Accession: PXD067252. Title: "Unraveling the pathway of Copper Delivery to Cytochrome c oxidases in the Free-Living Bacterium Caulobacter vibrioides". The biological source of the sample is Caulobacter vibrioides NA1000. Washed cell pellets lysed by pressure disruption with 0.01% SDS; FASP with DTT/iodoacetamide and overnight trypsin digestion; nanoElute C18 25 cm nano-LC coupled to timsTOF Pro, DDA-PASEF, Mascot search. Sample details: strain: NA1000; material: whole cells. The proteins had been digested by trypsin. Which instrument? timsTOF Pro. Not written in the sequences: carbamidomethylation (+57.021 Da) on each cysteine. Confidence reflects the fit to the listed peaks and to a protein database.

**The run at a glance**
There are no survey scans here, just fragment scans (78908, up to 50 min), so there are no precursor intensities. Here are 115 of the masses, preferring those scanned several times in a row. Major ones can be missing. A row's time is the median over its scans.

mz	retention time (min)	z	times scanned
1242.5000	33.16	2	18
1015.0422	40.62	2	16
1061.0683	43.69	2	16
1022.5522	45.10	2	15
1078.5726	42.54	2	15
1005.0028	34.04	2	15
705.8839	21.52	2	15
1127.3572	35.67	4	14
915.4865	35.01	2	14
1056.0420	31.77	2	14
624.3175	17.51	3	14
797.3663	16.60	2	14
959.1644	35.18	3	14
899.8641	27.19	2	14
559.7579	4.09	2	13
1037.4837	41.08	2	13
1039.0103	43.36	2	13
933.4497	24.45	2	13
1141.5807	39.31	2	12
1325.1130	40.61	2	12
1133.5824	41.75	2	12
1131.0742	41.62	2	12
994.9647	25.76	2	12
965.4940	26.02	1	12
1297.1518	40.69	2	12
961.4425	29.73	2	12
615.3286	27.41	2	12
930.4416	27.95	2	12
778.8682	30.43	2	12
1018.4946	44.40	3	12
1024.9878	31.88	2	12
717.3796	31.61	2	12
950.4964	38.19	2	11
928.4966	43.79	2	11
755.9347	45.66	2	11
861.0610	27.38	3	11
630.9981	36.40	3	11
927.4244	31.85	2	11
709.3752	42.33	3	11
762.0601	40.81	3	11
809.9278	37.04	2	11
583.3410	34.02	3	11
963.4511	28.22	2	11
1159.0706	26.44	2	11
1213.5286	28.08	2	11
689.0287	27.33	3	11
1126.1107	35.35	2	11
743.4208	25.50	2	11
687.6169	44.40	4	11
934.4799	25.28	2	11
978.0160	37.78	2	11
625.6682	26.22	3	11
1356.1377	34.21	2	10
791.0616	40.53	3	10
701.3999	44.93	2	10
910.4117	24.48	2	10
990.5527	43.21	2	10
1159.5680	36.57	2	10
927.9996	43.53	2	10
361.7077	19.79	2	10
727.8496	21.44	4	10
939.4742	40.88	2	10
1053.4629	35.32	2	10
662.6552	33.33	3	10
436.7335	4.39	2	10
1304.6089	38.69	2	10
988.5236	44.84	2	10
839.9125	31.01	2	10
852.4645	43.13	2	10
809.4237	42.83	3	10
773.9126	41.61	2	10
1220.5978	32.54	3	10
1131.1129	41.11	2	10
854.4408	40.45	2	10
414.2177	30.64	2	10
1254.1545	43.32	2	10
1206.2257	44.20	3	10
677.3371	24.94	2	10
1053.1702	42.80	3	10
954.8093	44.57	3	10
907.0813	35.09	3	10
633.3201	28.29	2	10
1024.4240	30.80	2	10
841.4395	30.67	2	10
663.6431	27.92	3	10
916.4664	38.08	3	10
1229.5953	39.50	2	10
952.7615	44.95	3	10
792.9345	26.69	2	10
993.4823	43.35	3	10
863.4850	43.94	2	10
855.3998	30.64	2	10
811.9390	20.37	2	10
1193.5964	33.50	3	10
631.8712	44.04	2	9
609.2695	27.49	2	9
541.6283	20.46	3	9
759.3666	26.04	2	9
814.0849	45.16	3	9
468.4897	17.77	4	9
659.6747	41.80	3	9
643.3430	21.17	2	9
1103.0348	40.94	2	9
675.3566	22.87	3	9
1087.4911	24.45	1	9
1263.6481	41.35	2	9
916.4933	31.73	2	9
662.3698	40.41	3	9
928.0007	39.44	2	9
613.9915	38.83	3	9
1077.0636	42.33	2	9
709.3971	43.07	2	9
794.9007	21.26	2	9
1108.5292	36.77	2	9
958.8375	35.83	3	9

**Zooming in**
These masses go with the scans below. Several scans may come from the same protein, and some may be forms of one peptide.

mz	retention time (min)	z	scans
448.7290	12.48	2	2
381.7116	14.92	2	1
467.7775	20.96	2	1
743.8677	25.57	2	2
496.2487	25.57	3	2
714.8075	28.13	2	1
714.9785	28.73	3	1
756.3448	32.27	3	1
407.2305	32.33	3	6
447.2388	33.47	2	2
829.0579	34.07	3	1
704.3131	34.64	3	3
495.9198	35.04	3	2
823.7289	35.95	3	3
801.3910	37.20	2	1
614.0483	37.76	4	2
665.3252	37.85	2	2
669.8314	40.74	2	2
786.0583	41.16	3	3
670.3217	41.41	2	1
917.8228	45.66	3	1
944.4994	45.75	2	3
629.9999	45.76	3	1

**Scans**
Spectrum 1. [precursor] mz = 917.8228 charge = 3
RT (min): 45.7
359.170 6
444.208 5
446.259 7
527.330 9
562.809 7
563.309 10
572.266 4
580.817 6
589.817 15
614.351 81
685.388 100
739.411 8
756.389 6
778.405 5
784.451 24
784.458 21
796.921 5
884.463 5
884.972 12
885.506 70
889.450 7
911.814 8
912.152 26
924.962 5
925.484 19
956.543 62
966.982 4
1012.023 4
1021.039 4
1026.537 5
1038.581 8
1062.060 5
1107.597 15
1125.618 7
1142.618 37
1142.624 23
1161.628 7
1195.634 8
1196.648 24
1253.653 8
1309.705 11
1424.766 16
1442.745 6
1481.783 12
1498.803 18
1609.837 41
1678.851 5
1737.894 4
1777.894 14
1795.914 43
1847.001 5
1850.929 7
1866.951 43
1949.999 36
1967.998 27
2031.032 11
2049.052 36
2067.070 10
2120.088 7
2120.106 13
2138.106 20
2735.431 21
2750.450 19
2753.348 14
Candidates, best first:
1. VATVRPDWLSALDGQWATVAPAVEAK (confident, 99%)
Source protein: 2-oxoglutarate dehydrogenase E1 component (sucA, A0A0H3C4B5)
Explained peaks:
359.170 6 internal WAT
444.208 5 none
446.259 7 y4+
527.330 9 b5+
562.809 7 y11-H2O++
563.309 10 b10++
572.266 4 none
580.817 6 none
589.817 15 b11-H2O++
614.351 81 y6+
685.388 100 y7+
739.411 8 b7+
756.389 6 none
778.405 5 y15++
784.451 24 none
784.458 21 y8+
796.921 5 none
884.463 5 none
884.972 12 none
885.506 70 y9+
889.450 7 b16-H2O++
911.814 8 precursor-H2O+++
912.152 26 precursor-NH3+++
924.962 5 b17-H2O++
925.484 19 b8+
956.543 62 y10+
966.982 4 none
1012.023 4 none
1021.039 4 none
1026.537 5 none
1038.581 8 b9+
1062.060 5 none
1107.597 15 b10-H2O+
1125.618 7 b10+
1142.618 37 y11+
1142.624 23 none
1161.628 7 none
1195.634 8 none
1196.648 24 b11+
1253.653 8 y12-NH3+
1309.705 11 none
1424.766 16 b13+
1442.745 6 y14+
1481.783 12 b14+
1498.803 18 none
1609.837 41 b15+
1678.851 5 none
1737.894 4 none
1777.894 14 b16-H2O+
1795.914 43 b16+
1847.001 5 none
1850.929 7 none
1866.951 43 b17+
1949.999 36 b18-H2O+
1967.998 27 b18+
2031.032 11 none
2049.052 36 b19-H2O+
2067.070 10 b19+
2120.088 7 b20-H2O+
2120.106 13 none
2138.106 20 b20+
2735.431 21 none
2750.450 19 none
2753.348 14 none

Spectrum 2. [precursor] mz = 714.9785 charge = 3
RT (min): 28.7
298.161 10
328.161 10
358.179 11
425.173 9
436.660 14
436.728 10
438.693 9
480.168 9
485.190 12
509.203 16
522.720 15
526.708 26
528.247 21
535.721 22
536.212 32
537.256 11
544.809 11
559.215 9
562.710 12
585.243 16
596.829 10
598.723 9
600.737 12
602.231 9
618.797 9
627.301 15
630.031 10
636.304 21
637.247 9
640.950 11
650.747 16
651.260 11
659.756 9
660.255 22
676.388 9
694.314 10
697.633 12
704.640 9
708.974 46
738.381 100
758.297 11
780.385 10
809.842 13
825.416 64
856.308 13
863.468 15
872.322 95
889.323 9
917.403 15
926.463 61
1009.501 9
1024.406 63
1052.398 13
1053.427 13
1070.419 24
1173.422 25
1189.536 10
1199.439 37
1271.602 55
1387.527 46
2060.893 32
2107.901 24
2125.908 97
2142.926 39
Candidates, best first:
1. FGHNEGDDPTM[Oxidation]TSPLM[Oxidation]YAK (fairly confident, 90%)
Source protein: 2-oxoglutarate dehydrogenase E1 component (sucA, A0A0H3C4B5)
Explained peaks:
298.161 10 none
328.161 10 none
358.179 11 internal PLM[Oxidation]
425.173 9 none
436.660 14 b8++
436.728 10 none
438.693 9 none
480.168 9 none
485.190 12 b9++
509.203 16 none
522.720 15 none
526.708 26 b10-H2O++
528.247 21 y4+
535.721 22 b10++
536.212 32 none
537.256 11 y9++
544.809 11 none
559.215 9 none
562.710 12 none
585.243 16 b5+
596.829 10 none
598.723 9 none
600.737 12 none
602.231 9 none
618.797 9 none
627.301 15 y11-H2O++
630.031 10 none
636.304 21 y11++
637.247 9 none
640.950 11 none
650.747 16 b12-H2O++
651.260 11 none
659.756 9 b12++
660.255 22 none
676.388 9 none
694.314 10 none
697.633 12 none
704.640 9 none
708.974 46 precursor-H2O+++
738.381 100 y6+
758.297 11 none
780.385 10 none
809.842 13 none
825.416 64 y7+
856.308 13 none
863.468 15 none
872.322 95 b8+
889.323 9 none
917.403 15 none
926.463 61 y8+
1009.501 9 y9-CH4SO+
1024.406 63 none
1052.398 13 b10-H2O+
1053.427 13 none
1070.419 24 b10+
1173.422 25 none
1189.536 10 none
1199.439 37 b11-H2O+
1271.602 55 y11+
1387.527 46 b13-H2O+
2060.893 32 none
2107.901 24 none
2125.908 97 none
2142.926 39 precursor+

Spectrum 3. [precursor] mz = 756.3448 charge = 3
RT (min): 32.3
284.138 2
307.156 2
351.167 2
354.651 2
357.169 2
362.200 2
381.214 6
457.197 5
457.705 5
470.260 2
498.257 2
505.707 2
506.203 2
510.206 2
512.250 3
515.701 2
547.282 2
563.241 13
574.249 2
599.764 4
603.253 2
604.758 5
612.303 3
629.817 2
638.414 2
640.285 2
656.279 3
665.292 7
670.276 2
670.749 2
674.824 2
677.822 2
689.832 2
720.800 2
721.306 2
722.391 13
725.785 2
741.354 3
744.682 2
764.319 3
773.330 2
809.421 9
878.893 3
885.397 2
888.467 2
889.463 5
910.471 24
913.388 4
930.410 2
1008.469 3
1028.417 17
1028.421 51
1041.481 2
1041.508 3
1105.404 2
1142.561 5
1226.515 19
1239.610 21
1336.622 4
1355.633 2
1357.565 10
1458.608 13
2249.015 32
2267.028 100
Candidates, best first:
1. RFGHNEGDDPTMTSPLMYAK (confident, 99%)
Source protein: 2-oxoglutarate dehydrogenase E1 component (sucA, A0A0H3C4B5)
Explained peaks:
284.138 2 none
307.156 2 none
351.167 2 none
354.651 2 none
357.169 2 none
362.200 2 none
381.214 6 y3+
457.197 5 b8++
457.705 5 none
470.260 2 a4+
498.257 2 b4+
505.707 2 b9-H2O++
506.203 2 b9-NH3++
510.206 2 none
512.250 3 y4+
515.701 2 none
547.282 2 none
563.241 13 b10++
574.249 2 none
599.764 4 none
603.253 2 none
604.758 5 b11-H2O++
612.303 3 b5+
629.817 2 none
638.414 2 none
640.285 2 none
656.279 3 none
665.292 7 none
670.276 2 b12-H2O++
670.749 2 none
674.824 2 none
677.822 2 y12++
689.832 2 none
720.800 2 b13-H2O++
721.306 2 b13-NH3++
722.391 13 y6+
725.785 2 none
741.354 3 b6+
744.682 2 none
764.319 3 b14-H2O++
773.330 2 b14++
809.421 9 y7+
878.893 3 none
885.397 2 y16++
888.467 2 none
889.463 5 none
910.471 24 y8+
913.388 4 b8+
930.410 2 none
1008.469 3 none
1028.417 17 b9+
1028.421 51 none
1041.481 2 none
1041.508 3 y9+
1105.404 2 none
1142.561 5 y10+
1226.515 19 b11+
1239.610 21 y11+
1336.622 4 y12-H2O+
1355.633 2 none
1357.565 10 b12+
1458.608 13 b13+
2249.015 32 none
2267.028 100 precursor+

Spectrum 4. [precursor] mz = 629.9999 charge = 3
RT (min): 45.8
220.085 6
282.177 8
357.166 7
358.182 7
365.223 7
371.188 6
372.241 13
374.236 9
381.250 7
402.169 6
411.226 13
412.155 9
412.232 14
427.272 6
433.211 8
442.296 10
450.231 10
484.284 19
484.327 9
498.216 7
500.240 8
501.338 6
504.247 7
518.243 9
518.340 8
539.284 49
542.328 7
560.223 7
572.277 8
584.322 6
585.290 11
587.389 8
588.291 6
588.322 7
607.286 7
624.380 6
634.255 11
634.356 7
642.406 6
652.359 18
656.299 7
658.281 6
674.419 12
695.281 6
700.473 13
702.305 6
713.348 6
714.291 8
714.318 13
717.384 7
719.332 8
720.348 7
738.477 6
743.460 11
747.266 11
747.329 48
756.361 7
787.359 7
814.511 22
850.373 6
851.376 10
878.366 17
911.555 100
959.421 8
Candidates, best first:
1. FGLDGGEAMVPALEQIIK (fairly confident, 90%)
Source protein: 2-oxoglutarate dehydrogenase E1 component (sucA, A0A0H3C4B5)
Explained peaks:
220.085 6 none
282.177 8 none
357.166 7 none
358.182 7 none
365.223 7 none
371.188 6 none
372.241 13 y6++
374.236 9 none
381.250 7 internal VPAL
402.169 6 none
411.226 13 internal PALE
412.155 9 none
412.232 14 none
427.272 6 none
433.211 8 b4+
442.296 10 none
450.231 10 none
484.284 19 none
484.327 9 none
498.216 7 none
500.240 8 none
501.338 6 y4+
504.247 7 none
518.243 9 none
518.340 8 none
539.284 49 internal PALEQ
542.328 7 none
560.223 7 none
572.277 8 none
584.322 6 none
585.290 11 none
587.389 8 none
588.291 6 none
588.322 7 none
607.286 7 none
624.380 6 none
634.255 11 none
634.356 7 none
642.406 6 none
652.359 18 none
656.299 7 none
658.281 6 b7-H2O+
674.419 12 none
695.281 6 none
700.473 13 none
702.305 6 none
713.348 6 none
714.291 8 none
714.318 13 none
717.384 7 none
719.332 8 a8+
720.348 7 none
738.477 6 none
743.460 11 y6+
747.266 11 none
747.329 48 b8+
756.361 7 none
787.359 7 none
814.511 22 y7+
850.373 6 a9+
851.376 10 none
878.366 17 b9+
911.555 100 y8+
959.421 8 b10-H2O+

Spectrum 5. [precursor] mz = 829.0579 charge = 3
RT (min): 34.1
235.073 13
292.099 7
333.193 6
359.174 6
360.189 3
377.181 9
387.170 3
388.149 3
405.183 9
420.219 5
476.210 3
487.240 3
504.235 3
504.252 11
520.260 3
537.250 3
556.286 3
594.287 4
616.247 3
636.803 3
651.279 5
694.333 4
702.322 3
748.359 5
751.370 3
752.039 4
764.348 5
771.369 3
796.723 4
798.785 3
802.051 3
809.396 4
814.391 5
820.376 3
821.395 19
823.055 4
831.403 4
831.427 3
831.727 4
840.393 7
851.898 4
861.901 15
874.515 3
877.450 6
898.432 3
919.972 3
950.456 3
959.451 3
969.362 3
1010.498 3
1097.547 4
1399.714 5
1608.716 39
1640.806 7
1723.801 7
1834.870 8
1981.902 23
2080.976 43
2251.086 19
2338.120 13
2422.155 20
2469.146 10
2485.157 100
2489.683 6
Candidates, best first:
1. M[Oxidation]SGLVM[Oxidation]LLPHGYEGQGPEHSSAR (confident, 99%)
Source protein: 2-oxoglutarate dehydrogenase E1 component (sucA, A0A0H3C4B5)
Explained peaks:
235.073 13 b2+
292.099 7 b3+
333.193 6 y3+
359.174 6 none
360.189 3 none
377.181 9 none
387.170 3 b4-H2O+
388.149 3 none
405.183 9 b4+
420.219 5 y4+
476.210 3 y9-NH3++
487.240 3 none
504.235 3 y10-H2O++
504.252 11 b5+
520.260 3 none
537.250 3 none
556.286 3 b10++
594.287 4 none
616.247 3 none
636.803 3 none
651.279 5 b6+
694.333 4 none
702.322 3 none
748.359 5 none
751.370 3 none
752.039 4 none
764.348 5 none
771.369 3 none
796.723 4 none
798.785 3 none
802.051 3 none
809.396 4 none
814.391 5 b15-H2O++
820.376 3 none
821.395 19 none
823.055 4 precursor-H2O+++
831.403 4 none
831.427 3 none
831.727 4 none
840.393 7 y8+
851.898 4 b16++
861.901 15 none
874.515 3 none
877.450 6 b8+
898.432 3 none
919.972 3 none
950.456 3 y9-H2O+
959.451 3 none
969.362 3 none
1010.498 3 none
1097.547 4 y20++
1399.714 5 none
1608.716 39 y15+
1640.806 7 none
1723.801 7 none
1834.870 8 y17+
1981.902 23 y18+
2080.976 43 y19+
2251.086 19 y21+
2338.120 13 y22+
2422.155 20 none
2469.146 10 none
2485.157 100 precursor+
2489.683 6 none

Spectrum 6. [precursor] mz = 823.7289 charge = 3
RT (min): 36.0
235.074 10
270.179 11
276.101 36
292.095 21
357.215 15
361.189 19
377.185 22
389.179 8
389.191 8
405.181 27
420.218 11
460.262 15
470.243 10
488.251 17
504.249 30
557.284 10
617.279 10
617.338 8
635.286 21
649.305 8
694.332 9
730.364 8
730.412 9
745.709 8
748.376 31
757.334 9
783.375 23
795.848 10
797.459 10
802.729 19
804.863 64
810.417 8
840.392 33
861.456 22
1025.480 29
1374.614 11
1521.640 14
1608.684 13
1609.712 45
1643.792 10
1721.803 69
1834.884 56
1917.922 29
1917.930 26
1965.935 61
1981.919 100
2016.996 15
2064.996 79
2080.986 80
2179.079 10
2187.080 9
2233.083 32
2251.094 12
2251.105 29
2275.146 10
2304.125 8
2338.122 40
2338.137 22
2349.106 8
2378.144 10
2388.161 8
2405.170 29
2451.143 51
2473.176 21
Compared with scan 5, the neutral mass is about 15.99 Da lighter. The peaks in common include that scan's b2+, b3+, b4+, b5+, y4+, y8+, y15+ and y17+. Shifted by that mass: that scan's b6+ to 635.286, b8+ to 861.456, y18+ to 1965.935, y19+ to 2064.996.
Candidates, best first:
1. M[Oxidation]SGLVMLLPHGYEGQGPEHSSAR (confident, 98%)
Source protein: 2-oxoglutarate dehydrogenase E1 component (sucA, A0A0H3C4B5)
Explained peaks:
235.074 10 b2+
270.179 11 internal GLV
276.101 36 none
292.095 21 b3+
357.215 15 internal SGLV
361.189 19 none
377.185 22 a4+
389.179 8 none
389.191 8 none
405.181 27 b4+
420.218 11 y4+
460.262 15 none
470.243 10 none
488.251 17 none
504.249 30 b5+
557.284 10 y5+
617.279 10 b6-H2O+
617.338 8 none
635.286 21 b6+
649.305 8 none
694.332 9 none
730.364 8 b7-H2O+
730.412 9 none
745.709 8 y21+++
748.376 31 b7+
757.334 9 none
783.375 23 y7+
795.848 10 y15-H2O++
797.459 10 b8-CH4SO+
802.729 19 none
804.863 64 y15++
810.417 8 none
840.392 33 y8+
861.456 22 b8+
1025.480 29 y10+
1374.614 11 y13+
1521.640 14 none
1608.684 13 y15+
1609.712 45 none
1643.792 10 none
1721.803 69 y16+
1834.884 56 y17+
1917.922 29 none
1917.930 26 none
1965.935 61 y18+
1981.919 100 none
2016.996 15 none
2064.996 79 y19+
2080.986 80 none
2179.079 10 none
2187.080 9 none
2233.083 32 none
2251.094 12 none
2251.105 29 none
2275.146 10 none
2304.125 8 y22-H2O+
2338.122 40 none
2338.137 22 none
2349.106 8 none
2378.144 10 none
2388.161 8 none
2405.170 29 none
2451.143 51 none
2473.176 21 none

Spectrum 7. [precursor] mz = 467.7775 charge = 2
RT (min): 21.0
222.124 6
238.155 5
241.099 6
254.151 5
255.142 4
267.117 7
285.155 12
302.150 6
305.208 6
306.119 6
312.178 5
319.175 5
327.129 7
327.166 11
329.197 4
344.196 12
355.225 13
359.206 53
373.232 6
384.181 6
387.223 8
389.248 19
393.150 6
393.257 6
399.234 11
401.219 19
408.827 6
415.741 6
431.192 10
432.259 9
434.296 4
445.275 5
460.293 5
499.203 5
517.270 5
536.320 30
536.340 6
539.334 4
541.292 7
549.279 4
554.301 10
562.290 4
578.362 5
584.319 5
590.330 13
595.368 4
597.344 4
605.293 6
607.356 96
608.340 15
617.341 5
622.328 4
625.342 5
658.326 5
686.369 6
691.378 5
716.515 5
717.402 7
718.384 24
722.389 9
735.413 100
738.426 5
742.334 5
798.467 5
Candidates, best first:
1. AKQAFTLR (confident, 99%)
Source protein: 2-oxoglutarate dehydrogenase E1 component (sucA, A0A0H3C4B5)
Explained peaks:
222.124 6 none
238.155 5 none
241.099 6 none
254.151 5 none
255.142 4 none
267.117 7 none
285.155 12 none
302.150 6 none
305.208 6 none
306.119 6 none
312.178 5 none
319.175 5 none
327.129 7 none
327.166 11 none
329.197 4 none
344.196 12 none
355.225 13 none
359.206 53 y6-H2O++
373.232 6 none
384.181 6 none
387.223 8 none
389.248 19 y3+
393.150 6 none
393.257 6 none
399.234 11 b4+
401.219 19 none
408.827 6 none
415.741 6 none
431.192 10 none
432.259 9 y7++
434.296 4 none
445.275 5 none
460.293 5 none
499.203 5 none
517.270 5 none
536.320 30 y4+
536.340 6 none
539.334 4 none
541.292 7 none
549.279 4 none
554.301 10 none
562.290 4 none
578.362 5 none
584.319 5 none
590.330 13 y5-NH3+
595.368 4 none
597.344 4 none
605.293 6 none
607.356 96 y5+
608.340 15 none
617.341 5 none
622.328 4 none
625.342 5 none
658.326 5 none
686.369 6 none
691.378 5 none
716.515 5 none
717.402 7 y6-H2O+
718.384 24 y6-NH3+
722.389 9 none
735.413 100 y6+
738.426 5 none
742.334 5 none
798.467 5 none

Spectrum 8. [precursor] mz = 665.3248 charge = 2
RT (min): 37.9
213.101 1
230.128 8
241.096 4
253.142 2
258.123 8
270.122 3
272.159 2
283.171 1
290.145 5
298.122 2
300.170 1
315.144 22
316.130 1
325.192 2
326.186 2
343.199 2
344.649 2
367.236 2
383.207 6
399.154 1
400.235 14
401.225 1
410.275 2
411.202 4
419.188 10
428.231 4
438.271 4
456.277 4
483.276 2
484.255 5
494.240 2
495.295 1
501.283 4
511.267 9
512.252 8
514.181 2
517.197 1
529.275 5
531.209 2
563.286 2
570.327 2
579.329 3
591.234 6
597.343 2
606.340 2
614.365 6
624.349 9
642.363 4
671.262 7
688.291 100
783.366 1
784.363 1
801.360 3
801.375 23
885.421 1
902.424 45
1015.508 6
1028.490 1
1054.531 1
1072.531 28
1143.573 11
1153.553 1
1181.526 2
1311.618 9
Candidates, best first:
1. WAGLTLPGDEDR (confident, 99%)
Source protein: 2-oxoglutarate dehydrogenase E1 component (sucA, A0A0H3C4B5)
Explained peaks:
213.101 1 none
230.128 8 a2+
241.096 4 none
253.142 2 none
258.123 8 b2+
270.122 3 none
272.159 2 internal GLT
283.171 1 none
290.145 5 y2+
298.122 2 none
300.170 1 none
315.144 22 b3+
316.130 1 none
325.192 2 none
326.186 2 none
343.199 2 internal AGLT
344.649 2 y6++
367.236 2 none
383.207 6 none
399.154 1 internal PGDE
400.235 14 a4+
401.225 1 none
410.275 2 none
411.202 4 none
419.188 10 y3+
428.231 4 b4+
438.271 4 none
456.277 4 none
483.276 2 none
484.255 5 none
494.240 2 none
495.295 1 none
501.283 4 a5+
511.267 9 b5-H2O+
512.252 8 none
514.181 2 internal PGDED
517.197 1 y4-NH3+
529.275 5 b5+
531.209 2 none
563.286 2 y11-H2O++
570.327 2 none
579.329 3 none
591.234 6 y5+
597.343 2 none
606.340 2 none
614.365 6 a6+
624.349 9 b6-H2O+
642.363 4 b6+
671.262 7 y6-NH3+
688.291 100 y6+
783.366 1 y7-H2O+
784.363 1 none
801.360 3 none
801.375 23 y7+
885.421 1 none
902.424 45 y8+
1015.508 6 y9+
1028.490 1 none
1054.531 1 y10-H2O+
1072.531 28 y10+
1143.573 11 y11+
1153.553 1 none
1181.526 2 none
1311.618 9 none

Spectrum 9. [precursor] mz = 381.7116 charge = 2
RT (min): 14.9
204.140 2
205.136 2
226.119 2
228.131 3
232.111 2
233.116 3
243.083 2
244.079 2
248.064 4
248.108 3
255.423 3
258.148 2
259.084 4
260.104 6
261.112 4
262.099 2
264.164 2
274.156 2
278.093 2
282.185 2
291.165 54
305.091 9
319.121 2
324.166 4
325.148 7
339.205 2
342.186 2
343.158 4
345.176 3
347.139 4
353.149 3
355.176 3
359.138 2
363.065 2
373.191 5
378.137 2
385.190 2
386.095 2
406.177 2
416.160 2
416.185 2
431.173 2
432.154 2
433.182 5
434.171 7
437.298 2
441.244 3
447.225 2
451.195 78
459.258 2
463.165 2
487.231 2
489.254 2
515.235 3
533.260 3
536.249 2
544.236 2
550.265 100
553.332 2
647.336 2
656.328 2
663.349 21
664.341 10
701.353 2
Candidates, best first:
1. VIVCSGK (confident, 99%)
Source protein: 2-oxoglutarate dehydrogenase E1 component (sucA, A0A0H3C4B5)
Explained peaks:
204.140 2 none
205.136 2 none
226.119 2 none
228.131 3 none
232.111 2 internal VC-CO
233.116 3 none
243.083 2 none
244.079 2 none
248.064 4 none
248.108 3 none
255.423 3 none
258.148 2 none
259.084 4 none
260.104 6 internal VC
261.112 4 none
262.099 2 none
264.164 2 none
274.156 2 none
278.093 2 none
282.185 2 none
291.165 54 y3+
305.091 9 internal CSG
319.121 2 none
324.166 4 none
325.148 7 none
339.205 2 none
342.186 2 none
343.158 4 none
345.176 3 none
347.139 4 internal VCS
353.149 3 none
355.176 3 none
359.138 2 none
363.065 2 none
373.191 5 internal IVC
378.137 2 none
385.190 2 none
386.095 2 none
406.177 2 none
416.160 2 none
416.185 2 none
431.173 2 none
432.154 2 none
433.182 5 y4-H2O+
434.171 7 y4-NH3+
437.298 2 none
441.244 3 none
447.225 2 none
451.195 78 y4+
459.258 2 none
463.165 2 none
487.231 2 none
489.254 2 none
515.235 3 none
533.260 3 none
536.249 2 none
544.236 2 none
550.265 100 y5+
553.332 2 none
647.336 2 none
656.328 2 none
663.349 21 y6+
664.341 10 none
701.353 2 none

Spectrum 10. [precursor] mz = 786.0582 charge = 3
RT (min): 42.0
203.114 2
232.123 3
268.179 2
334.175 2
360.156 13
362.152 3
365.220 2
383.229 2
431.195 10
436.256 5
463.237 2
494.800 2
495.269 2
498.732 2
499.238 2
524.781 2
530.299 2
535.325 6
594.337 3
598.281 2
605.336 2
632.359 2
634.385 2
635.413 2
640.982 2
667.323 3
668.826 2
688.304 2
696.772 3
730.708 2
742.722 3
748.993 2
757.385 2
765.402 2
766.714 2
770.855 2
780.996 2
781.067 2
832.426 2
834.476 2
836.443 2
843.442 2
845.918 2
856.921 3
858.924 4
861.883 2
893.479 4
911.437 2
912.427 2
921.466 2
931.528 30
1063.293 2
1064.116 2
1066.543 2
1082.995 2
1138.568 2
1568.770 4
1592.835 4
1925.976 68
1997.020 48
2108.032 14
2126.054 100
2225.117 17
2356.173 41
Candidates, best first:
1. MVEAPIFHVNGDDPEAVVFAAK (confident, 99%)
Source protein: 2-oxoglutarate dehydrogenase E1 component (sucA, A0A0H3C4B5)
Explained peaks:
203.114 2 none
232.123 3 none
268.179 2 none
334.175 2 none
360.156 13 b3+
362.152 3 none
365.220 2 none
383.229 2 none
431.195 10 b4+
436.256 5 y4+
463.237 2 b8++
494.800 2 none
495.269 2 internal PIFH
498.732 2 none
499.238 2 none
524.781 2 none
530.299 2 none
535.325 6 y5+
594.337 3 internal PIFHV
598.281 2 none
605.336 2 none
632.359 2 none
634.385 2 y6+
635.413 2 none
640.982 2 none
667.323 3 none
668.826 2 none
688.304 2 none
696.772 3 none
730.708 2 none
742.722 3 none
748.993 2 none
757.385 2 none
765.402 2 none
766.714 2 none
770.855 2 none
780.996 2 none
781.067 2 none
832.426 2 none
834.476 2 y8+
836.443 2 none
843.442 2 none
845.918 2 none
856.921 3 none
858.924 4 none
861.883 2 b16++
893.479 4 none
911.437 2 b17++
912.427 2 none
921.466 2 none
931.528 30 y9+
1063.293 2 none
1064.116 2 none
1066.543 2 none
1082.995 2 none
1138.568 2 b10+
1568.770 4 y15+
1592.835 4 none
1925.976 68 y18+
1997.020 48 y19+
2108.032 14 y20-H2O+
2126.054 100 y20+
2225.117 17 y21+
2356.173 41 precursor+

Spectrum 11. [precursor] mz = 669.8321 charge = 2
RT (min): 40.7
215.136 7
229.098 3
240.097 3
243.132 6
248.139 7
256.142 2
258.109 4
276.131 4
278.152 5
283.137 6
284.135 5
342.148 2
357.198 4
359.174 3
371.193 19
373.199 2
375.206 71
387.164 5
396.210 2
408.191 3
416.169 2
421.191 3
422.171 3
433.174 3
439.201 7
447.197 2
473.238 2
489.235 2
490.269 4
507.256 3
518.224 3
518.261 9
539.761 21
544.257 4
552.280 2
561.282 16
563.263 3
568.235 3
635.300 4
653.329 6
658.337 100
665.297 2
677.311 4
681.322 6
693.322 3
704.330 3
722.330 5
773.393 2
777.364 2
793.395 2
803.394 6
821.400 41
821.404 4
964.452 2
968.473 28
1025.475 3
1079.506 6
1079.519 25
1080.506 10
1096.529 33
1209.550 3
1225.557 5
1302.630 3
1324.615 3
Candidates, best first:
1. LEQFYPWPMK (confident, 99%)
Source protein: 2-oxoglutarate dehydrogenase E1 component (sucA, A0A0H3C4B5)
Explained peaks:
215.136 7 a2+
229.098 3 none
240.097 3 internal EQ-H2O
243.132 6 b2+
248.139 7 internal QF-CO
256.142 2 none
258.109 4 internal EQ
276.131 4 internal QF
278.152 5 y2+
283.137 6 none
284.135 5 none
342.148 2 none
357.198 4 y3-H2O+
359.174 3 none
371.193 19 b3+
373.199 2 none
375.206 71 y3+
387.164 5 none
396.210 2 none
408.191 3 internal FYP
416.169 2 none
421.191 3 none
422.171 3 none
433.174 3 none
439.201 7 none
447.197 2 none
473.238 2 none
489.235 2 none
490.269 4 a4+
507.256 3 none
518.224 3 none
518.261 9 b4+
539.761 21 none
544.257 4 y4-NH3+
552.280 2 none
561.282 16 y4+
563.263 3 none
568.235 3 internal EQFY
635.300 4 none
653.329 6 a5+
658.337 100 y5+
665.297 2 none
677.311 4 none
681.322 6 b5+
693.322 3 none
704.330 3 none
722.330 5 none
773.393 2 none
777.364 2 none
793.395 2 none
803.394 6 none
821.400 41 y6+
821.404 4 none
964.452 2 b7+
968.473 28 y7+
1025.475 3 none
1079.506 6 y8-NH3+
1079.519 25 none
1080.506 10 none
1096.529 33 y8+
1209.550 3 none
1225.557 5 y9+
1302.630 3 none
1324.615 3 none

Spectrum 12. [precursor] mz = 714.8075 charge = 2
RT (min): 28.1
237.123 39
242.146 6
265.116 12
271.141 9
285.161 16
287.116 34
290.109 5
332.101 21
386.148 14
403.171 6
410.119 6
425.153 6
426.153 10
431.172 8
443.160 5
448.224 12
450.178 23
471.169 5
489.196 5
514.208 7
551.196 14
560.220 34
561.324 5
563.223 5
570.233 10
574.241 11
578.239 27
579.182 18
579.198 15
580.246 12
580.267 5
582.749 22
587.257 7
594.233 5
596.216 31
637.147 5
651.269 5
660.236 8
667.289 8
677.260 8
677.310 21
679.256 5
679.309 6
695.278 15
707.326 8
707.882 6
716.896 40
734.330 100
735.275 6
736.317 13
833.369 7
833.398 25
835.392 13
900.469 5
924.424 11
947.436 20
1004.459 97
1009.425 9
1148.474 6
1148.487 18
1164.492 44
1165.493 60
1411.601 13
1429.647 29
Candidates, best first:
1. TYCGNVGVQYMH (confident, 99%)
Source protein: 2-oxoglutarate dehydrogenase E1 component (sucA, A0A0H3C4B5)
Explained peaks:
237.123 39 a2+
242.146 6 none
265.116 12 b2+
271.141 9 internal GNV
285.161 16 none
287.116 34 y2+
290.109 5 none
332.101 21 internal CGN
386.148 14 none
403.171 6 none
410.119 6 none
425.153 6 b3+
426.153 10 none
431.172 8 internal CGNV
443.160 5 none
448.224 12 none
450.178 23 y3+
471.169 5 none
489.196 5 none
514.208 7 none
551.196 14 none
560.220 34 none
561.324 5 none
563.223 5 none
570.233 10 none
574.241 11 y10-NH3++
578.239 27 y4+
579.182 18 b5-NH3+
579.198 15 none
580.246 12 none
580.267 5 none
582.749 22 y10++
587.257 7 none
594.233 5 none
596.216 31 b5+
637.147 5 none
651.269 5 none
660.236 8 none
667.289 8 a6+
677.260 8 b6-H2O+
677.310 21 y5+
679.256 5 none
679.309 6 none
695.278 15 b6+
707.326 8 none
707.882 6 none
716.896 40 none
734.330 100 y6+
735.275 6 b7-NH3+
736.317 13 none
833.369 7 b8-H2O+
833.398 25 y7+
835.392 13 none
900.469 5 none
924.424 11 none
947.436 20 y8+
1004.459 97 y9+
1009.425 9 none
1148.474 6 none
1148.487 18 none
1164.492 44 y10+
1165.493 60 y10+ isotope
1411.601 13 none
1429.647 29 none

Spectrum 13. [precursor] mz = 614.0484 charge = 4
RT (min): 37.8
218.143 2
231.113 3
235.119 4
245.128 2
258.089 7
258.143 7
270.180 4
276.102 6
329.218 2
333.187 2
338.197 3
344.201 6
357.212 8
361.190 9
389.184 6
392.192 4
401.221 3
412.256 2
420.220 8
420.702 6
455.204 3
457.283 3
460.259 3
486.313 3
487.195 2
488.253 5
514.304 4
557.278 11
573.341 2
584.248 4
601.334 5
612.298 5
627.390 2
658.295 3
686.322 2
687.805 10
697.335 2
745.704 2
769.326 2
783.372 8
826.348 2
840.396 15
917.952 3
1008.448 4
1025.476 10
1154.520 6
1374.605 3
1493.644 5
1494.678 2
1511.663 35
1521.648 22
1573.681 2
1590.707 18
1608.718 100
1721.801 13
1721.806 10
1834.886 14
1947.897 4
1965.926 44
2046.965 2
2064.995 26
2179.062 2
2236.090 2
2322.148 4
Compared with scan 6, the neutral mass is about 16.00 Da lighter. Shared peaks include that scan's y10+, y13+, y15+, y16+, y17+, y18+, y19+ and y21+++. Shifted by that mass: scan 6's b3+ to 276.102, b4+ to 389.184, b5+ to 488.253.
Candidates, best first:
1. MSGLVMLLPHGYEGQGPEHSSAR (confident, 99%)
Source protein: 2-oxoglutarate dehydrogenase E1 component (sucA, A0A0H3C4B5)
Explained peaks:
218.143 2 none
231.113 3 none
235.119 4 internal PH
245.128 2 none
258.089 7 b3-H2O+
258.143 7 internal SGL
270.180 4 internal GLV
276.102 6 b3+
329.218 2 none
333.187 2 y3+
338.197 3 none
344.201 6 internal LVM
357.212 8 internal SGLV
361.190 9 a4+
389.184 6 b4+
392.192 4 y7++
401.221 3 internal GLVM
412.256 2 none
420.220 8 y4+
420.702 6 y8++
455.204 3 internal PHGY
457.283 3 internal LVML
460.259 3 a5+
486.313 3 none
487.195 2 internal HGYE
488.253 5 b5+
514.304 4 none
557.278 11 y5+
573.341 2 none
584.248 4 internal PHGYE
601.334 5 none
612.298 5 y17+++
627.390 2 none
658.295 3 none
686.322 2 y6+
687.805 10 y13++
697.335 2 none
745.704 2 y21+++
769.326 2 none
783.372 8 y7+
826.348 2 none
840.396 15 y8+
917.952 3 y17++
1008.448 4 y10-NH3+
1025.476 10 y10+
1154.520 6 y11+
1374.605 3 y13+
1493.644 5 y14-H2O+
1494.678 2 none
1511.663 35 y14+
1521.648 22 none
1573.681 2 none
1590.707 18 y15-H2O+
1608.718 100 y15+
1721.801 13 y16+
1721.806 10 none
1834.886 14 y17+
1947.897 4 none
1965.926 44 y18+
2046.965 2 y19-H2O+
2064.995 26 y19+
2179.062 2 none
2236.090 2 none
2322.148 4 y22+

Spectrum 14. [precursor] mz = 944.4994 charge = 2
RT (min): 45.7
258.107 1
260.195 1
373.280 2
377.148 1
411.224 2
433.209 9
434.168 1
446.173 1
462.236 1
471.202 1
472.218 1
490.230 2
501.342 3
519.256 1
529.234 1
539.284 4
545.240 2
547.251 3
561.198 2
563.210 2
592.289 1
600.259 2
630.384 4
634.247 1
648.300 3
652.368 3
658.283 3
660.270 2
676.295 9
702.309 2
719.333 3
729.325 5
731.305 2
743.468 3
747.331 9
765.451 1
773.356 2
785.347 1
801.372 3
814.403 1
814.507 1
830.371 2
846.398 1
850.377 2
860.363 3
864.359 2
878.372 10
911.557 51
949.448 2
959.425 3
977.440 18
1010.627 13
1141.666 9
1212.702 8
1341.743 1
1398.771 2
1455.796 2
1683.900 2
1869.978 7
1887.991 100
The same neutral mass as scan 4, at another charge and at about the same time. Recurring here: scan 4's b4+, b8+, b9+, y4+, y6+, y7+ and y8+.
Candidates, best first:
1. FGLDGGEAMVPALEQIIK (confident, 99%)
Source protein: 2-oxoglutarate dehydrogenase E1 component (sucA, A0A0H3C4B5)
Explained peaks:
258.107 1 internal EQ
260.195 1 y2+
373.280 2 y3+
377.148 1 none
411.224 2 internal PALE
433.209 9 b4+
434.168 1 none
446.173 1 none
462.236 1 a5+
471.202 1 none
472.218 1 b5-H2O+
490.230 2 b5+
501.342 3 y4+
519.256 1 a6+
529.234 1 none
539.284 4 internal PALEQ
545.240 2 none
547.251 3 b6+
561.198 2 none
563.210 2 none
592.289 1 none
600.259 2 none
630.384 4 y5+
634.247 1 none
648.300 3 a7+
652.368 3 internal PALEQI
658.283 3 b7-H2O+
660.270 2 none
676.295 9 b7+
702.309 2 none
719.333 3 a8+
729.325 5 b8-H2O+
731.305 2 none
743.468 3 y6+
747.331 9 b8+
765.451 1 none
773.356 2 none
785.347 1 none
801.372 3 none
814.403 1 none
814.507 1 y7+
830.371 2 none
846.398 1 none
850.377 2 a9+
860.363 3 b9-H2O+
864.359 2 none
878.372 10 b9+
911.557 51 y8+
949.448 2 a10+
959.425 3 b10-H2O+
977.440 18 b10+
1010.627 13 y9+
1141.666 9 y10+
1212.702 8 y11+
1341.743 1 y12+
1398.771 2 y13+
1455.796 2 y14+
1683.900 2 y16+
1869.978 7 none
1887.991 100 precursor+

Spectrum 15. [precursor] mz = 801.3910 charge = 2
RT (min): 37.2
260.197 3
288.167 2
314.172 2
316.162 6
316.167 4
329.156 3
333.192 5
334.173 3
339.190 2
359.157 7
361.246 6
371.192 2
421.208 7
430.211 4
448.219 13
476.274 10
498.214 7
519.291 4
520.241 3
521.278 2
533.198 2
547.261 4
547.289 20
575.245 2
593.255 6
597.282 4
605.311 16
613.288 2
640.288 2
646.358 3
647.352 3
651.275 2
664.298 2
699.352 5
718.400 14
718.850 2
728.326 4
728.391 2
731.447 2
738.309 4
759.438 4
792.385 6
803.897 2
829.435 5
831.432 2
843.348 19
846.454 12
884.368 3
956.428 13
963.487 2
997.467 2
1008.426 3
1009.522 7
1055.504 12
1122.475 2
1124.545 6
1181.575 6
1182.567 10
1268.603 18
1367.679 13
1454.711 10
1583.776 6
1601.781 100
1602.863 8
Candidates, best first:
1. FGKDVVIDMVCYR (confident, 99%)
Source protein: 2-oxoglutarate dehydrogenase E1 component (sucA, A0A0H3C4B5)
Explained peaks:
260.197 3 none
288.167 2 none
314.172 2 internal DVV
316.162 6 none
316.167 4 b3-NH3+
329.156 3 none
333.192 5 b3+
334.173 3 none
339.190 2 none
359.157 7 none
361.246 6 none
371.192 2 none
421.208 7 none
430.211 4 b4-H2O+
448.219 13 b4+
476.274 10 none
498.214 7 y3+
519.291 4 a5+
520.241 3 none
521.278 2 none
533.198 2 none
547.261 4 none
547.289 20 b5+
575.245 2 none
593.255 6 none
597.282 4 y4+
605.311 16 none
613.288 2 none
640.288 2 none
646.358 3 b6+
647.352 3 none
651.275 2 none
664.298 2 none
699.352 5 y11++
718.400 14 none
718.850 2 y12-H2O++
728.326 4 y5+
728.391 2 none
731.447 2 a7+
738.309 4 none
759.438 4 b7+
792.385 6 precursor-H2O++
803.897 2 none
829.435 5 none
831.432 2 none
843.348 19 y6+
846.454 12 none
884.368 3 none
956.428 13 y7+
963.487 2 none
997.467 2 none
1008.426 3 none
1009.522 7 none
1055.504 12 y8+
1122.475 2 none
1124.545 6 none
1181.575 6 none
1182.567 10 none
1268.603 18 none
1367.679 13 none
1454.711 10 y12+
1583.776 6 none
1601.781 100 precursor+
1602.863 8 none

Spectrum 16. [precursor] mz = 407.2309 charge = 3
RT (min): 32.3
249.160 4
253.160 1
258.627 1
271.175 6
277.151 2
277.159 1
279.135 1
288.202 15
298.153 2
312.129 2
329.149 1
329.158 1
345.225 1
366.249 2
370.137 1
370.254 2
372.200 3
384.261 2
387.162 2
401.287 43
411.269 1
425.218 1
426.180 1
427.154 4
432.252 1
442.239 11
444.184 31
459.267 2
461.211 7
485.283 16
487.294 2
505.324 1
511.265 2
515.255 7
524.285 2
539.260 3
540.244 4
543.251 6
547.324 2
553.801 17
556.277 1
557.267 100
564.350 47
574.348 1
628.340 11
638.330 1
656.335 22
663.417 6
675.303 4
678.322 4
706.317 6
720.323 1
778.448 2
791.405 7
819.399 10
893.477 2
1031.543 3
Candidates, best first:
1. LGRDDVYLLR (confident, 99%)
Source protein: 2-oxoglutarate dehydrogenase E1 component (sucA, A0A0H3C4B5)
Explained peaks:
249.160 4 none
253.160 1 none
258.627 1 none
271.175 6 y2-NH3+
277.151 2 none
277.159 1 none
279.135 1 b5++
288.202 15 y2+
298.153 2 none
312.129 2 none
329.149 1 none
329.158 1 internal GRD
345.225 1 none
366.249 2 none
370.137 1 none
370.254 2 none
372.200 3 none
384.261 2 y3-NH3+
387.162 2 internal RDD
401.287 43 y3+
411.269 1 none
425.218 1 b4-NH3+
426.180 1 none
427.154 4 none
432.252 1 none
442.239 11 b4+
444.184 31 internal GRDD
459.267 2 none
461.211 7 none
485.283 16 none
487.294 2 none
505.324 1 none
511.265 2 none
515.255 7 none
524.285 2 none
539.260 3 b5-H2O+
540.244 4 b5-NH3+
543.251 6 none
547.324 2 y4-NH3+
553.801 17 y9++
556.277 1 none
557.267 100 b5+
564.350 47 y4+
574.348 1 none
628.340 11 a6+
638.330 1 b6-H2O+
656.335 22 b6+
663.417 6 y5+
675.303 4 none
678.322 4 none
706.317 6 none
720.323 1 none
778.448 2 y6+
791.405 7 a7+
819.399 10 b7+
893.477 2 y7+
1031.543 3 none

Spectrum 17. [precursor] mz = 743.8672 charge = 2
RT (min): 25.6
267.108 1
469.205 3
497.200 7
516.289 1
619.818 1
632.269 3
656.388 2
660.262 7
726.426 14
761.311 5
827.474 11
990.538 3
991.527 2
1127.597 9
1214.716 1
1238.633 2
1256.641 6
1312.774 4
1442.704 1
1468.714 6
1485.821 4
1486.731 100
Candidates, best first:
1. TEEHYTPLNNIR (confident, 99%)
Source protein: 2-oxoglutarate dehydrogenase E1 component (sucA, A0A0H3C4B5)
Explained peaks:
267.108 1 none
469.205 3 a4+
497.200 7 b4+
516.289 1 y4+
619.818 1 y10-H2O++
632.269 3 a5+
656.388 2 none
660.262 7 b5+
726.426 14 y6+
761.311 5 b6+
827.474 11 y7+
990.538 3 y8+
991.527 2 none
1127.597 9 y9+
1214.716 1 none
1238.633 2 y10-H2O+
1256.641 6 y10+
1312.774 4 none
1442.704 1 none
1468.714 6 none
1485.821 4 none
1486.731 100 precursor+

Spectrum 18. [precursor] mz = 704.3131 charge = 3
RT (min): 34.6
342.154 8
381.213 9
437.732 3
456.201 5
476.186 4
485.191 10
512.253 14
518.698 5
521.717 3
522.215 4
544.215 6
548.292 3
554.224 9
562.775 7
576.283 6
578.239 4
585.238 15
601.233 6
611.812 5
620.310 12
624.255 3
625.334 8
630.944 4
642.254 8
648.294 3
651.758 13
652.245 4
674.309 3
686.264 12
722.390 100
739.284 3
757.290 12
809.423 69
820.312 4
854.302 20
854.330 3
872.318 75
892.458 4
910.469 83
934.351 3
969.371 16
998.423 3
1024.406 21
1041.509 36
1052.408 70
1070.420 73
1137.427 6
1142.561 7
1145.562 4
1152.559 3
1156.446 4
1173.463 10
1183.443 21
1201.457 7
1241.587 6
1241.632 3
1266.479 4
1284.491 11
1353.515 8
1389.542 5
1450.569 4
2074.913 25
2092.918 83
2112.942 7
Against scan 2, this peptide measures about 32.00 Da lighter. The peaks in common include scan 2's b5+, b8+, b9++ and b10+. Moved by the same mass, divided by the ion's charge: scan 2's y11++ to 620.310.
Candidates, best first:
1. FGHNEGDDPTMTSPLMYAK (confident, 99%)
Source protein: 2-oxoglutarate dehydrogenase E1 component (sucA, A0A0H3C4B5)
Explained peaks:
342.154 8 b3+
381.213 9 y3+
437.732 3 none
456.201 5 b4+
476.186 4 b9-H2O++
485.191 10 b9++
512.253 14 y4+
518.698 5 none
521.717 3 none
522.215 4 none
544.215 6 none
548.292 3 none
554.224 9 none
562.775 7 y10-H2O++
576.283 6 internal PLMYA
578.239 4 none
585.238 15 b5+
601.233 6 b11++
611.812 5 none
620.310 12 y11++
624.255 3 b6-H2O+
625.334 8 y5+
630.944 4 none
642.254 8 b6+
648.294 3 none
651.758 13 b12++
652.245 4 none
674.309 3 none
686.264 12 b13-H2O++
722.390 100 y6+
739.284 3 b7-H2O+
757.290 12 b7+
809.423 69 y7+
820.312 4 none
854.302 20 b8-H2O+
854.330 3 none
872.318 75 b8+
892.458 4 y8-H2O+
910.469 83 y8+
934.351 3 none
969.371 16 b9+
998.423 3 none
1024.406 21 none
1041.509 36 y9+
1052.408 70 b10-H2O+
1070.420 73 b10+
1137.427 6 none
1142.561 7 y10+
1145.562 4 none
1152.559 3 none
1156.446 4 none
1173.463 10 a11+
1183.443 21 b11-H2O+
1201.457 7 b11+
1241.587 6 none
1241.632 3 none
1266.479 4 none
1284.491 11 b12-H2O+
1353.515 8 none
1389.542 5 b13+
1450.569 4 none
2074.913 25 none
2092.918 83 none
2112.942 7 none

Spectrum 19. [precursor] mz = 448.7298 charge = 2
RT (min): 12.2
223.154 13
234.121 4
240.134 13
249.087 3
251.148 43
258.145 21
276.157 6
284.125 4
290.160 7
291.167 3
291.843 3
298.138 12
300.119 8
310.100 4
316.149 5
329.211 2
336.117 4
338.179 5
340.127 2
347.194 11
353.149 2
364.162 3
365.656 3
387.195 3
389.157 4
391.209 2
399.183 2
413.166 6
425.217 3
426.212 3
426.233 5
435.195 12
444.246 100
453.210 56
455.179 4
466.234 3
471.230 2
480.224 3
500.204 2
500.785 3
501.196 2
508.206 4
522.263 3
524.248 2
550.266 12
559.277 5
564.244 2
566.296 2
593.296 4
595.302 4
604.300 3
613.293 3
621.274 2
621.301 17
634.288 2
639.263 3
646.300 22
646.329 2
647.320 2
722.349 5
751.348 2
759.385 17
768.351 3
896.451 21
Candidates, best first:
1. HISDPAEK (confident, 99%)
Source protein: 2-oxoglutarate dehydrogenase E1 component (sucA, A0A0H3C4B5)
Explained peaks:
223.154 13 a2+
234.121 4 none
240.134 13 none
249.087 3 none
251.148 43 b2+
258.145 21 y2-H2O+
276.157 6 y2+
284.125 4 internal DPA
290.160 7 none
291.167 3 none
291.843 3 none
298.138 12 internal PAE
300.119 8 internal SDP
310.100 4 none
316.149 5 internal ISD
329.211 2 none
336.117 4 none
338.179 5 b3+
340.127 2 none
347.194 11 y3+
353.149 2 none
364.162 3 none
365.656 3 none
387.195 3 none
389.157 4 none
391.209 2 none
399.183 2 none
413.166 6 internal DPAE
425.217 3 a4+
426.212 3 none
426.233 5 y4-H2O+
435.195 12 b4-H2O+
444.246 100 y4+
453.210 56 b4+
455.179 4 none
466.234 3 none
471.230 2 none
480.224 3 none
500.204 2 none
500.785 3 none
501.196 2 none
508.206 4 none
522.263 3 none
524.248 2 none
550.266 12 b5+
559.277 5 y5+
564.244 2 none
566.296 2 none
593.296 4 none
595.302 4 none
604.300 3 none
613.293 3 none
621.274 2 none
621.301 17 b6+
634.288 2 none
639.263 3 none
646.300 22 y6+
646.329 2 none
647.320 2 none
722.349 5 none
751.348 2 none
759.385 17 y7+
768.351 3 none
896.451 21 precursor+

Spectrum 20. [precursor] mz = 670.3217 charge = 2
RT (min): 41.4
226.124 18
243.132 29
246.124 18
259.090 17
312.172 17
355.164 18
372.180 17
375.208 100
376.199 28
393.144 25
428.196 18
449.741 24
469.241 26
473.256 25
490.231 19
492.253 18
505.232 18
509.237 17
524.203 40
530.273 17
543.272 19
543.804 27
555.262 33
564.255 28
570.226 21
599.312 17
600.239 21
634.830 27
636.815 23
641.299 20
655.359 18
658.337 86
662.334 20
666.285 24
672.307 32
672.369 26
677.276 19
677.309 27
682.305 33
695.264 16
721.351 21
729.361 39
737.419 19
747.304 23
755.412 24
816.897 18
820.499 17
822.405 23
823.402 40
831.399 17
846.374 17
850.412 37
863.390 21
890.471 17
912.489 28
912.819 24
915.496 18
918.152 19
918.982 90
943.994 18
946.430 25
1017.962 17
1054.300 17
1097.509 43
Candidates, best first:
1. LEQ[Deamidated]FYPWPMK (doubtful, 25%)
Source protein: 2-oxoglutarate dehydrogenase E1 component (sucA, A0A0H3C4B5), if the peptide is right
Explained peaks:
226.124 18 none
243.132 29 b2+
246.124 18 none
259.090 17 none
312.172 17 none
355.164 18 none
372.180 17 b3+
375.208 100 y3+
376.199 28 none
393.144 25 none
428.196 18 none
449.741 24 none
469.241 26 none
473.256 25 none
490.231 19 none
492.253 18 none
505.232 18 none
509.237 17 none
524.203 40 none
530.273 17 none
543.272 19 y4-H2O+
543.804 27 none
555.262 33 none
564.255 28 none
570.226 21 none
599.312 17 none
600.239 21 none
634.830 27 none
636.815 23 none
641.299 20 none
655.359 18 none
658.337 86 y5+
662.334 20 none
666.285 24 none
672.307 32 none
672.369 26 none
677.276 19 none
677.309 27 none
682.305 33 b5+
695.264 16 none
721.351 21 none
729.361 39 none
737.419 19 none
747.304 23 none
755.412 24 none
816.897 18 none
820.499 17 none
822.405 23 none
823.402 40 none
831.399 17 none
846.374 17 none
850.412 37 none
863.390 21 none
890.471 17 none
912.489 28 none
912.819 24 none
915.496 18 none
918.152 19 none
918.982 90 none
943.994 18 none
946.430 25 none
1017.962 17 none
1054.300 17 none
1097.509 43 y8+

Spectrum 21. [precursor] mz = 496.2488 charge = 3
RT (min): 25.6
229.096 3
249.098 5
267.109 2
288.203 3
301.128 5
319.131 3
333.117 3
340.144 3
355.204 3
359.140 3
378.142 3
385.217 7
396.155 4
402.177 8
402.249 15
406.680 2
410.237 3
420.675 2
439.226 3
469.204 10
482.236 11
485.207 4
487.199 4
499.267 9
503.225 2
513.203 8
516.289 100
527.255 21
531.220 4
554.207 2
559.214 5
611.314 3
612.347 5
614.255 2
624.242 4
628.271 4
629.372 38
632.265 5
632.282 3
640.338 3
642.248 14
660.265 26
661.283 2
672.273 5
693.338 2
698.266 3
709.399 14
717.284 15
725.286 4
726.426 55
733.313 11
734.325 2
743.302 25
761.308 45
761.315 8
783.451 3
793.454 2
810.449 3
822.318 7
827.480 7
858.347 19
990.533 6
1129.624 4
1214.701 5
The same neutral mass as scan 17, in a different charge state and at about the same time. Shared peaks include that scan's b5+, b6+, y4+, y6+, y7+ and y8+.
Candidates, best first:
1. TEEHYTPLNNIR (confident, 99%)
Source protein: 2-oxoglutarate dehydrogenase E1 component (sucA, A0A0H3C4B5)
Explained peaks:
229.096 3 none
249.098 5 internal EH-H2O
267.109 2 internal EH
288.203 3 y2+
301.128 5 internal HY
319.131 3 none
333.117 3 none
340.144 3 none
355.204 3 y6-NH3++
359.140 3 none
378.142 3 none
385.217 7 y3-NH3+
396.155 4 none
402.177 8 internal HYT
402.249 15 y3+
406.680 2 none
410.237 3 none
420.675 2 b7-H2O++
439.226 3 internal PLNN
469.204 10 none
482.236 11 none
485.207 4 none
487.199 4 none
499.267 9 y4-NH3+
503.225 2 none
513.203 8 none
516.289 100 y4+
527.255 21 none
531.220 4 internal EHYT
554.207 2 none
559.214 5 internal EEHY
611.314 3 none
612.347 5 y5-NH3+
614.255 2 none
624.242 4 none
628.271 4 none
629.372 38 y5+
632.265 5 a5+
632.282 3 none
640.338 3 none
642.248 14 b5-H2O+
660.265 26 b5+
661.283 2 none
672.273 5 none
693.338 2 y11++
698.266 3 none
709.399 14 y6-NH3+
717.284 15 none
725.286 4 none
726.426 55 y6+
733.313 11 a6+
734.325 2 none
743.302 25 b6-H2O+
761.308 45 b6+
761.315 8 none
783.451 3 none
793.454 2 none
810.449 3 y7-NH3+
822.318 7 none
827.480 7 y7+
858.347 19 none
990.533 6 y8+
1129.624 4 none
1214.701 5 none

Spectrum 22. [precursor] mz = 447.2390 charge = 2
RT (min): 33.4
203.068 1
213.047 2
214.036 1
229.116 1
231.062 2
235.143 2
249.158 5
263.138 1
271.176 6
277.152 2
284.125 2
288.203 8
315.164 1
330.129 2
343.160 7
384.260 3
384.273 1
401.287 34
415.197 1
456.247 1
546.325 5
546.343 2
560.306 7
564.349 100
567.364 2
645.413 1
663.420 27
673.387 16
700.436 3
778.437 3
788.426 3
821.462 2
Relative to scan 16, the neutral mass is about 326.21 Da lighter. The peaks in common include that scan's y2+, y3+, y4+, y5+ and y6+. Shifted by that mass: that scan's b5+ to 231.062 (b2+ here), b6+ to 330.129 (b3+ here).
Candidates, best first:
1. DDVYLLR (confident, 99%)
Source protein: 2-oxoglutarate dehydrogenase E1 component (sucA, A0A0H3C4B5)
Explained peaks:
203.068 1 a2+
213.047 2 b2-H2O+
214.036 1 none
229.116 1 none
231.062 2 b2+
235.143 2 internal VY-CO
249.158 5 internal YL-CO
263.138 1 internal VY
271.176 6 y2-NH3+
277.152 2 internal YL
284.125 2 none
288.203 8 y2+
315.164 1 none
330.129 2 b3+
343.160 7 none
384.260 3 y3-NH3+
384.273 1 none
401.287 34 y3+
415.197 1 none
456.247 1 none
546.325 5 none
546.343 2 y4-H2O+
560.306 7 none
564.349 100 y4+
567.364 2 none
645.413 1 none
663.420 27 y5+
673.387 16 none
700.436 3 none
778.437 3 y6+
788.426 3 none
821.462 2 none

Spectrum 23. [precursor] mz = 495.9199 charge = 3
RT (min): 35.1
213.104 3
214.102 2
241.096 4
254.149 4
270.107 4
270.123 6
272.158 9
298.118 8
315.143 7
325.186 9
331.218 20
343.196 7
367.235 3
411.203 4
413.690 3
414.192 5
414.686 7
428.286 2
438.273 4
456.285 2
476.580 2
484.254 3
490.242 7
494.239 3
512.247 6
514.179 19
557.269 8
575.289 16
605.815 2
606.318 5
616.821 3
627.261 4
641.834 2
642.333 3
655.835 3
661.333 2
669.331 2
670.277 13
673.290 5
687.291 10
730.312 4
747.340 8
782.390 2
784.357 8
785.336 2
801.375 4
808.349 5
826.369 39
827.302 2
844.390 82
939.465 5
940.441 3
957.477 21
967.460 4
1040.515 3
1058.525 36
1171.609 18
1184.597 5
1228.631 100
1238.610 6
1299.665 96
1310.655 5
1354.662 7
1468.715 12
Against scan 8, this peptide measures about 156.10 Da heavier. The peaks in common include scan 8's b3+. Moved by the same mass: scan 8's y3+ to 575.289 (y4+ here), y5+ to 747.340 (y6+ here), y6+ to 844.390 (y7+ here), y7+ to 957.477 (y8+ here), y8+ to 1058.525 (y9+ here).
Candidates, best first:
1. WAGLTLPGDEDRR (confident, 99%)
Source protein: 2-oxoglutarate dehydrogenase E1 component (sucA, A0A0H3C4B5)
Explained peaks:
213.104 3 none
214.102 2 none
241.096 4 none
254.149 4 none
270.107 4 internal PGD
270.123 6 none
272.158 9 none
298.118 8 none
315.143 7 b3+
325.186 9 none
331.218 20 y2+
343.196 7 internal AGLT
367.235 3 none
411.203 4 none
413.690 3 y7-H2O++
414.192 5 y7-NH3++
414.686 7 none
428.286 2 none
438.273 4 none
456.285 2 none
476.580 2 none
484.254 3 none
490.242 7 precursor-NH3+++
494.239 3 none
512.247 6 none
514.179 19 internal PGDED
557.269 8 none
575.289 16 y4+
605.815 2 y11-H2O++
606.318 5 none
616.821 3 none
627.261 4 none
641.834 2 none
642.333 3 none
655.835 3 none
661.333 2 none
669.331 2 none
670.277 13 internal PGDEDR
673.290 5 y5-NH3+
687.291 10 none
730.312 4 y6-NH3+
747.340 8 y6+
782.390 2 none
784.357 8 none
785.336 2 none
801.375 4 none
808.349 5 none
826.369 39 none
827.302 2 none
844.390 82 y7+
939.465 5 y8-H2O+
940.441 3 y8-NH3+
957.477 21 y8+
967.460 4 none
1040.515 3 b10+
1058.525 36 y9+
1171.609 18 y10+
1184.597 5 none
1228.631 100 y11+
1238.610 6 none
1299.665 96 y12+
1310.655 5 none
1354.662 7 none
1468.715 12 none

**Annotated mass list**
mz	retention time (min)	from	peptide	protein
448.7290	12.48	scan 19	HISDPAEK	sucA
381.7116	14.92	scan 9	VIVCSGK	sucA
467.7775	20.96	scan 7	AKQAFTLR	sucA
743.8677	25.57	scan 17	TEEHYTPLNNIR	sucA
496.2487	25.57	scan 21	TEEHYTPLNNIR	sucA
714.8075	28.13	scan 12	TYCGNVGVQYMH	sucA
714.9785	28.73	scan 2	FGHNEGDDPTM[Oxidation]TSPLM[Oxidation]YAK	sucA
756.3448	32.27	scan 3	RFGHNEGDDPTMTSPLMYAK	sucA
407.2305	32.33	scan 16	LGRDDVYLLR	sucA
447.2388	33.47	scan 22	DDVYLLR	sucA
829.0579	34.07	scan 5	M[Oxidation]SGLVM[Oxidation]LLPHGYEGQGPEHSSAR	sucA
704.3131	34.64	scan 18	FGHNEGDDPTMTSPLMYAK	sucA
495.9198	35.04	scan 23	WAGLTLPGDEDRR	sucA
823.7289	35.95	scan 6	M[Oxidation]SGLVMLLPHGYEGQGPEHSSAR	sucA
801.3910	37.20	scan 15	FGKDVVIDMVCYR	sucA
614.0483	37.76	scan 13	MSGLVMLLPHGYEGQGPEHSSAR	sucA
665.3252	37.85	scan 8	WAGLTLPGDEDR	sucA
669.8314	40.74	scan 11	LEQFYPWPMK	sucA
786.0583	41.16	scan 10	MVEAPIFHVNGDDPEAVVFAAK	sucA
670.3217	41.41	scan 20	LEQ[Deamidated]FYPWPMK (only a guess)	sucA, if the peptide is right
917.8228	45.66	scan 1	VATVRPDWLSALDGQWATVAPAVEAK	sucA
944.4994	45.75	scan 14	FGLDGGEAMVPALEQIIK	sucA
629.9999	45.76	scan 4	FGLDGGEAMVPALEQIIK	sucA

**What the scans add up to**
- Scans 1, 2, 3, 4, 5, 6, 7, 8, 9, 10, 11, 12, 13, 14, 15, 16, 17, 18, 19, 21, 22 and 23: 17 peptides of 2-oxoglutarate dehydrogenase E1 component (sucA, A0A0H3C4B5). These scans cover residues 72-97, 194-212, 260-277, 372-379, 453-474, 483-515, 574-586, 677-688, 753-775, 870-876 and 888-907 of its 987 residues. Scan 20 may belong here too.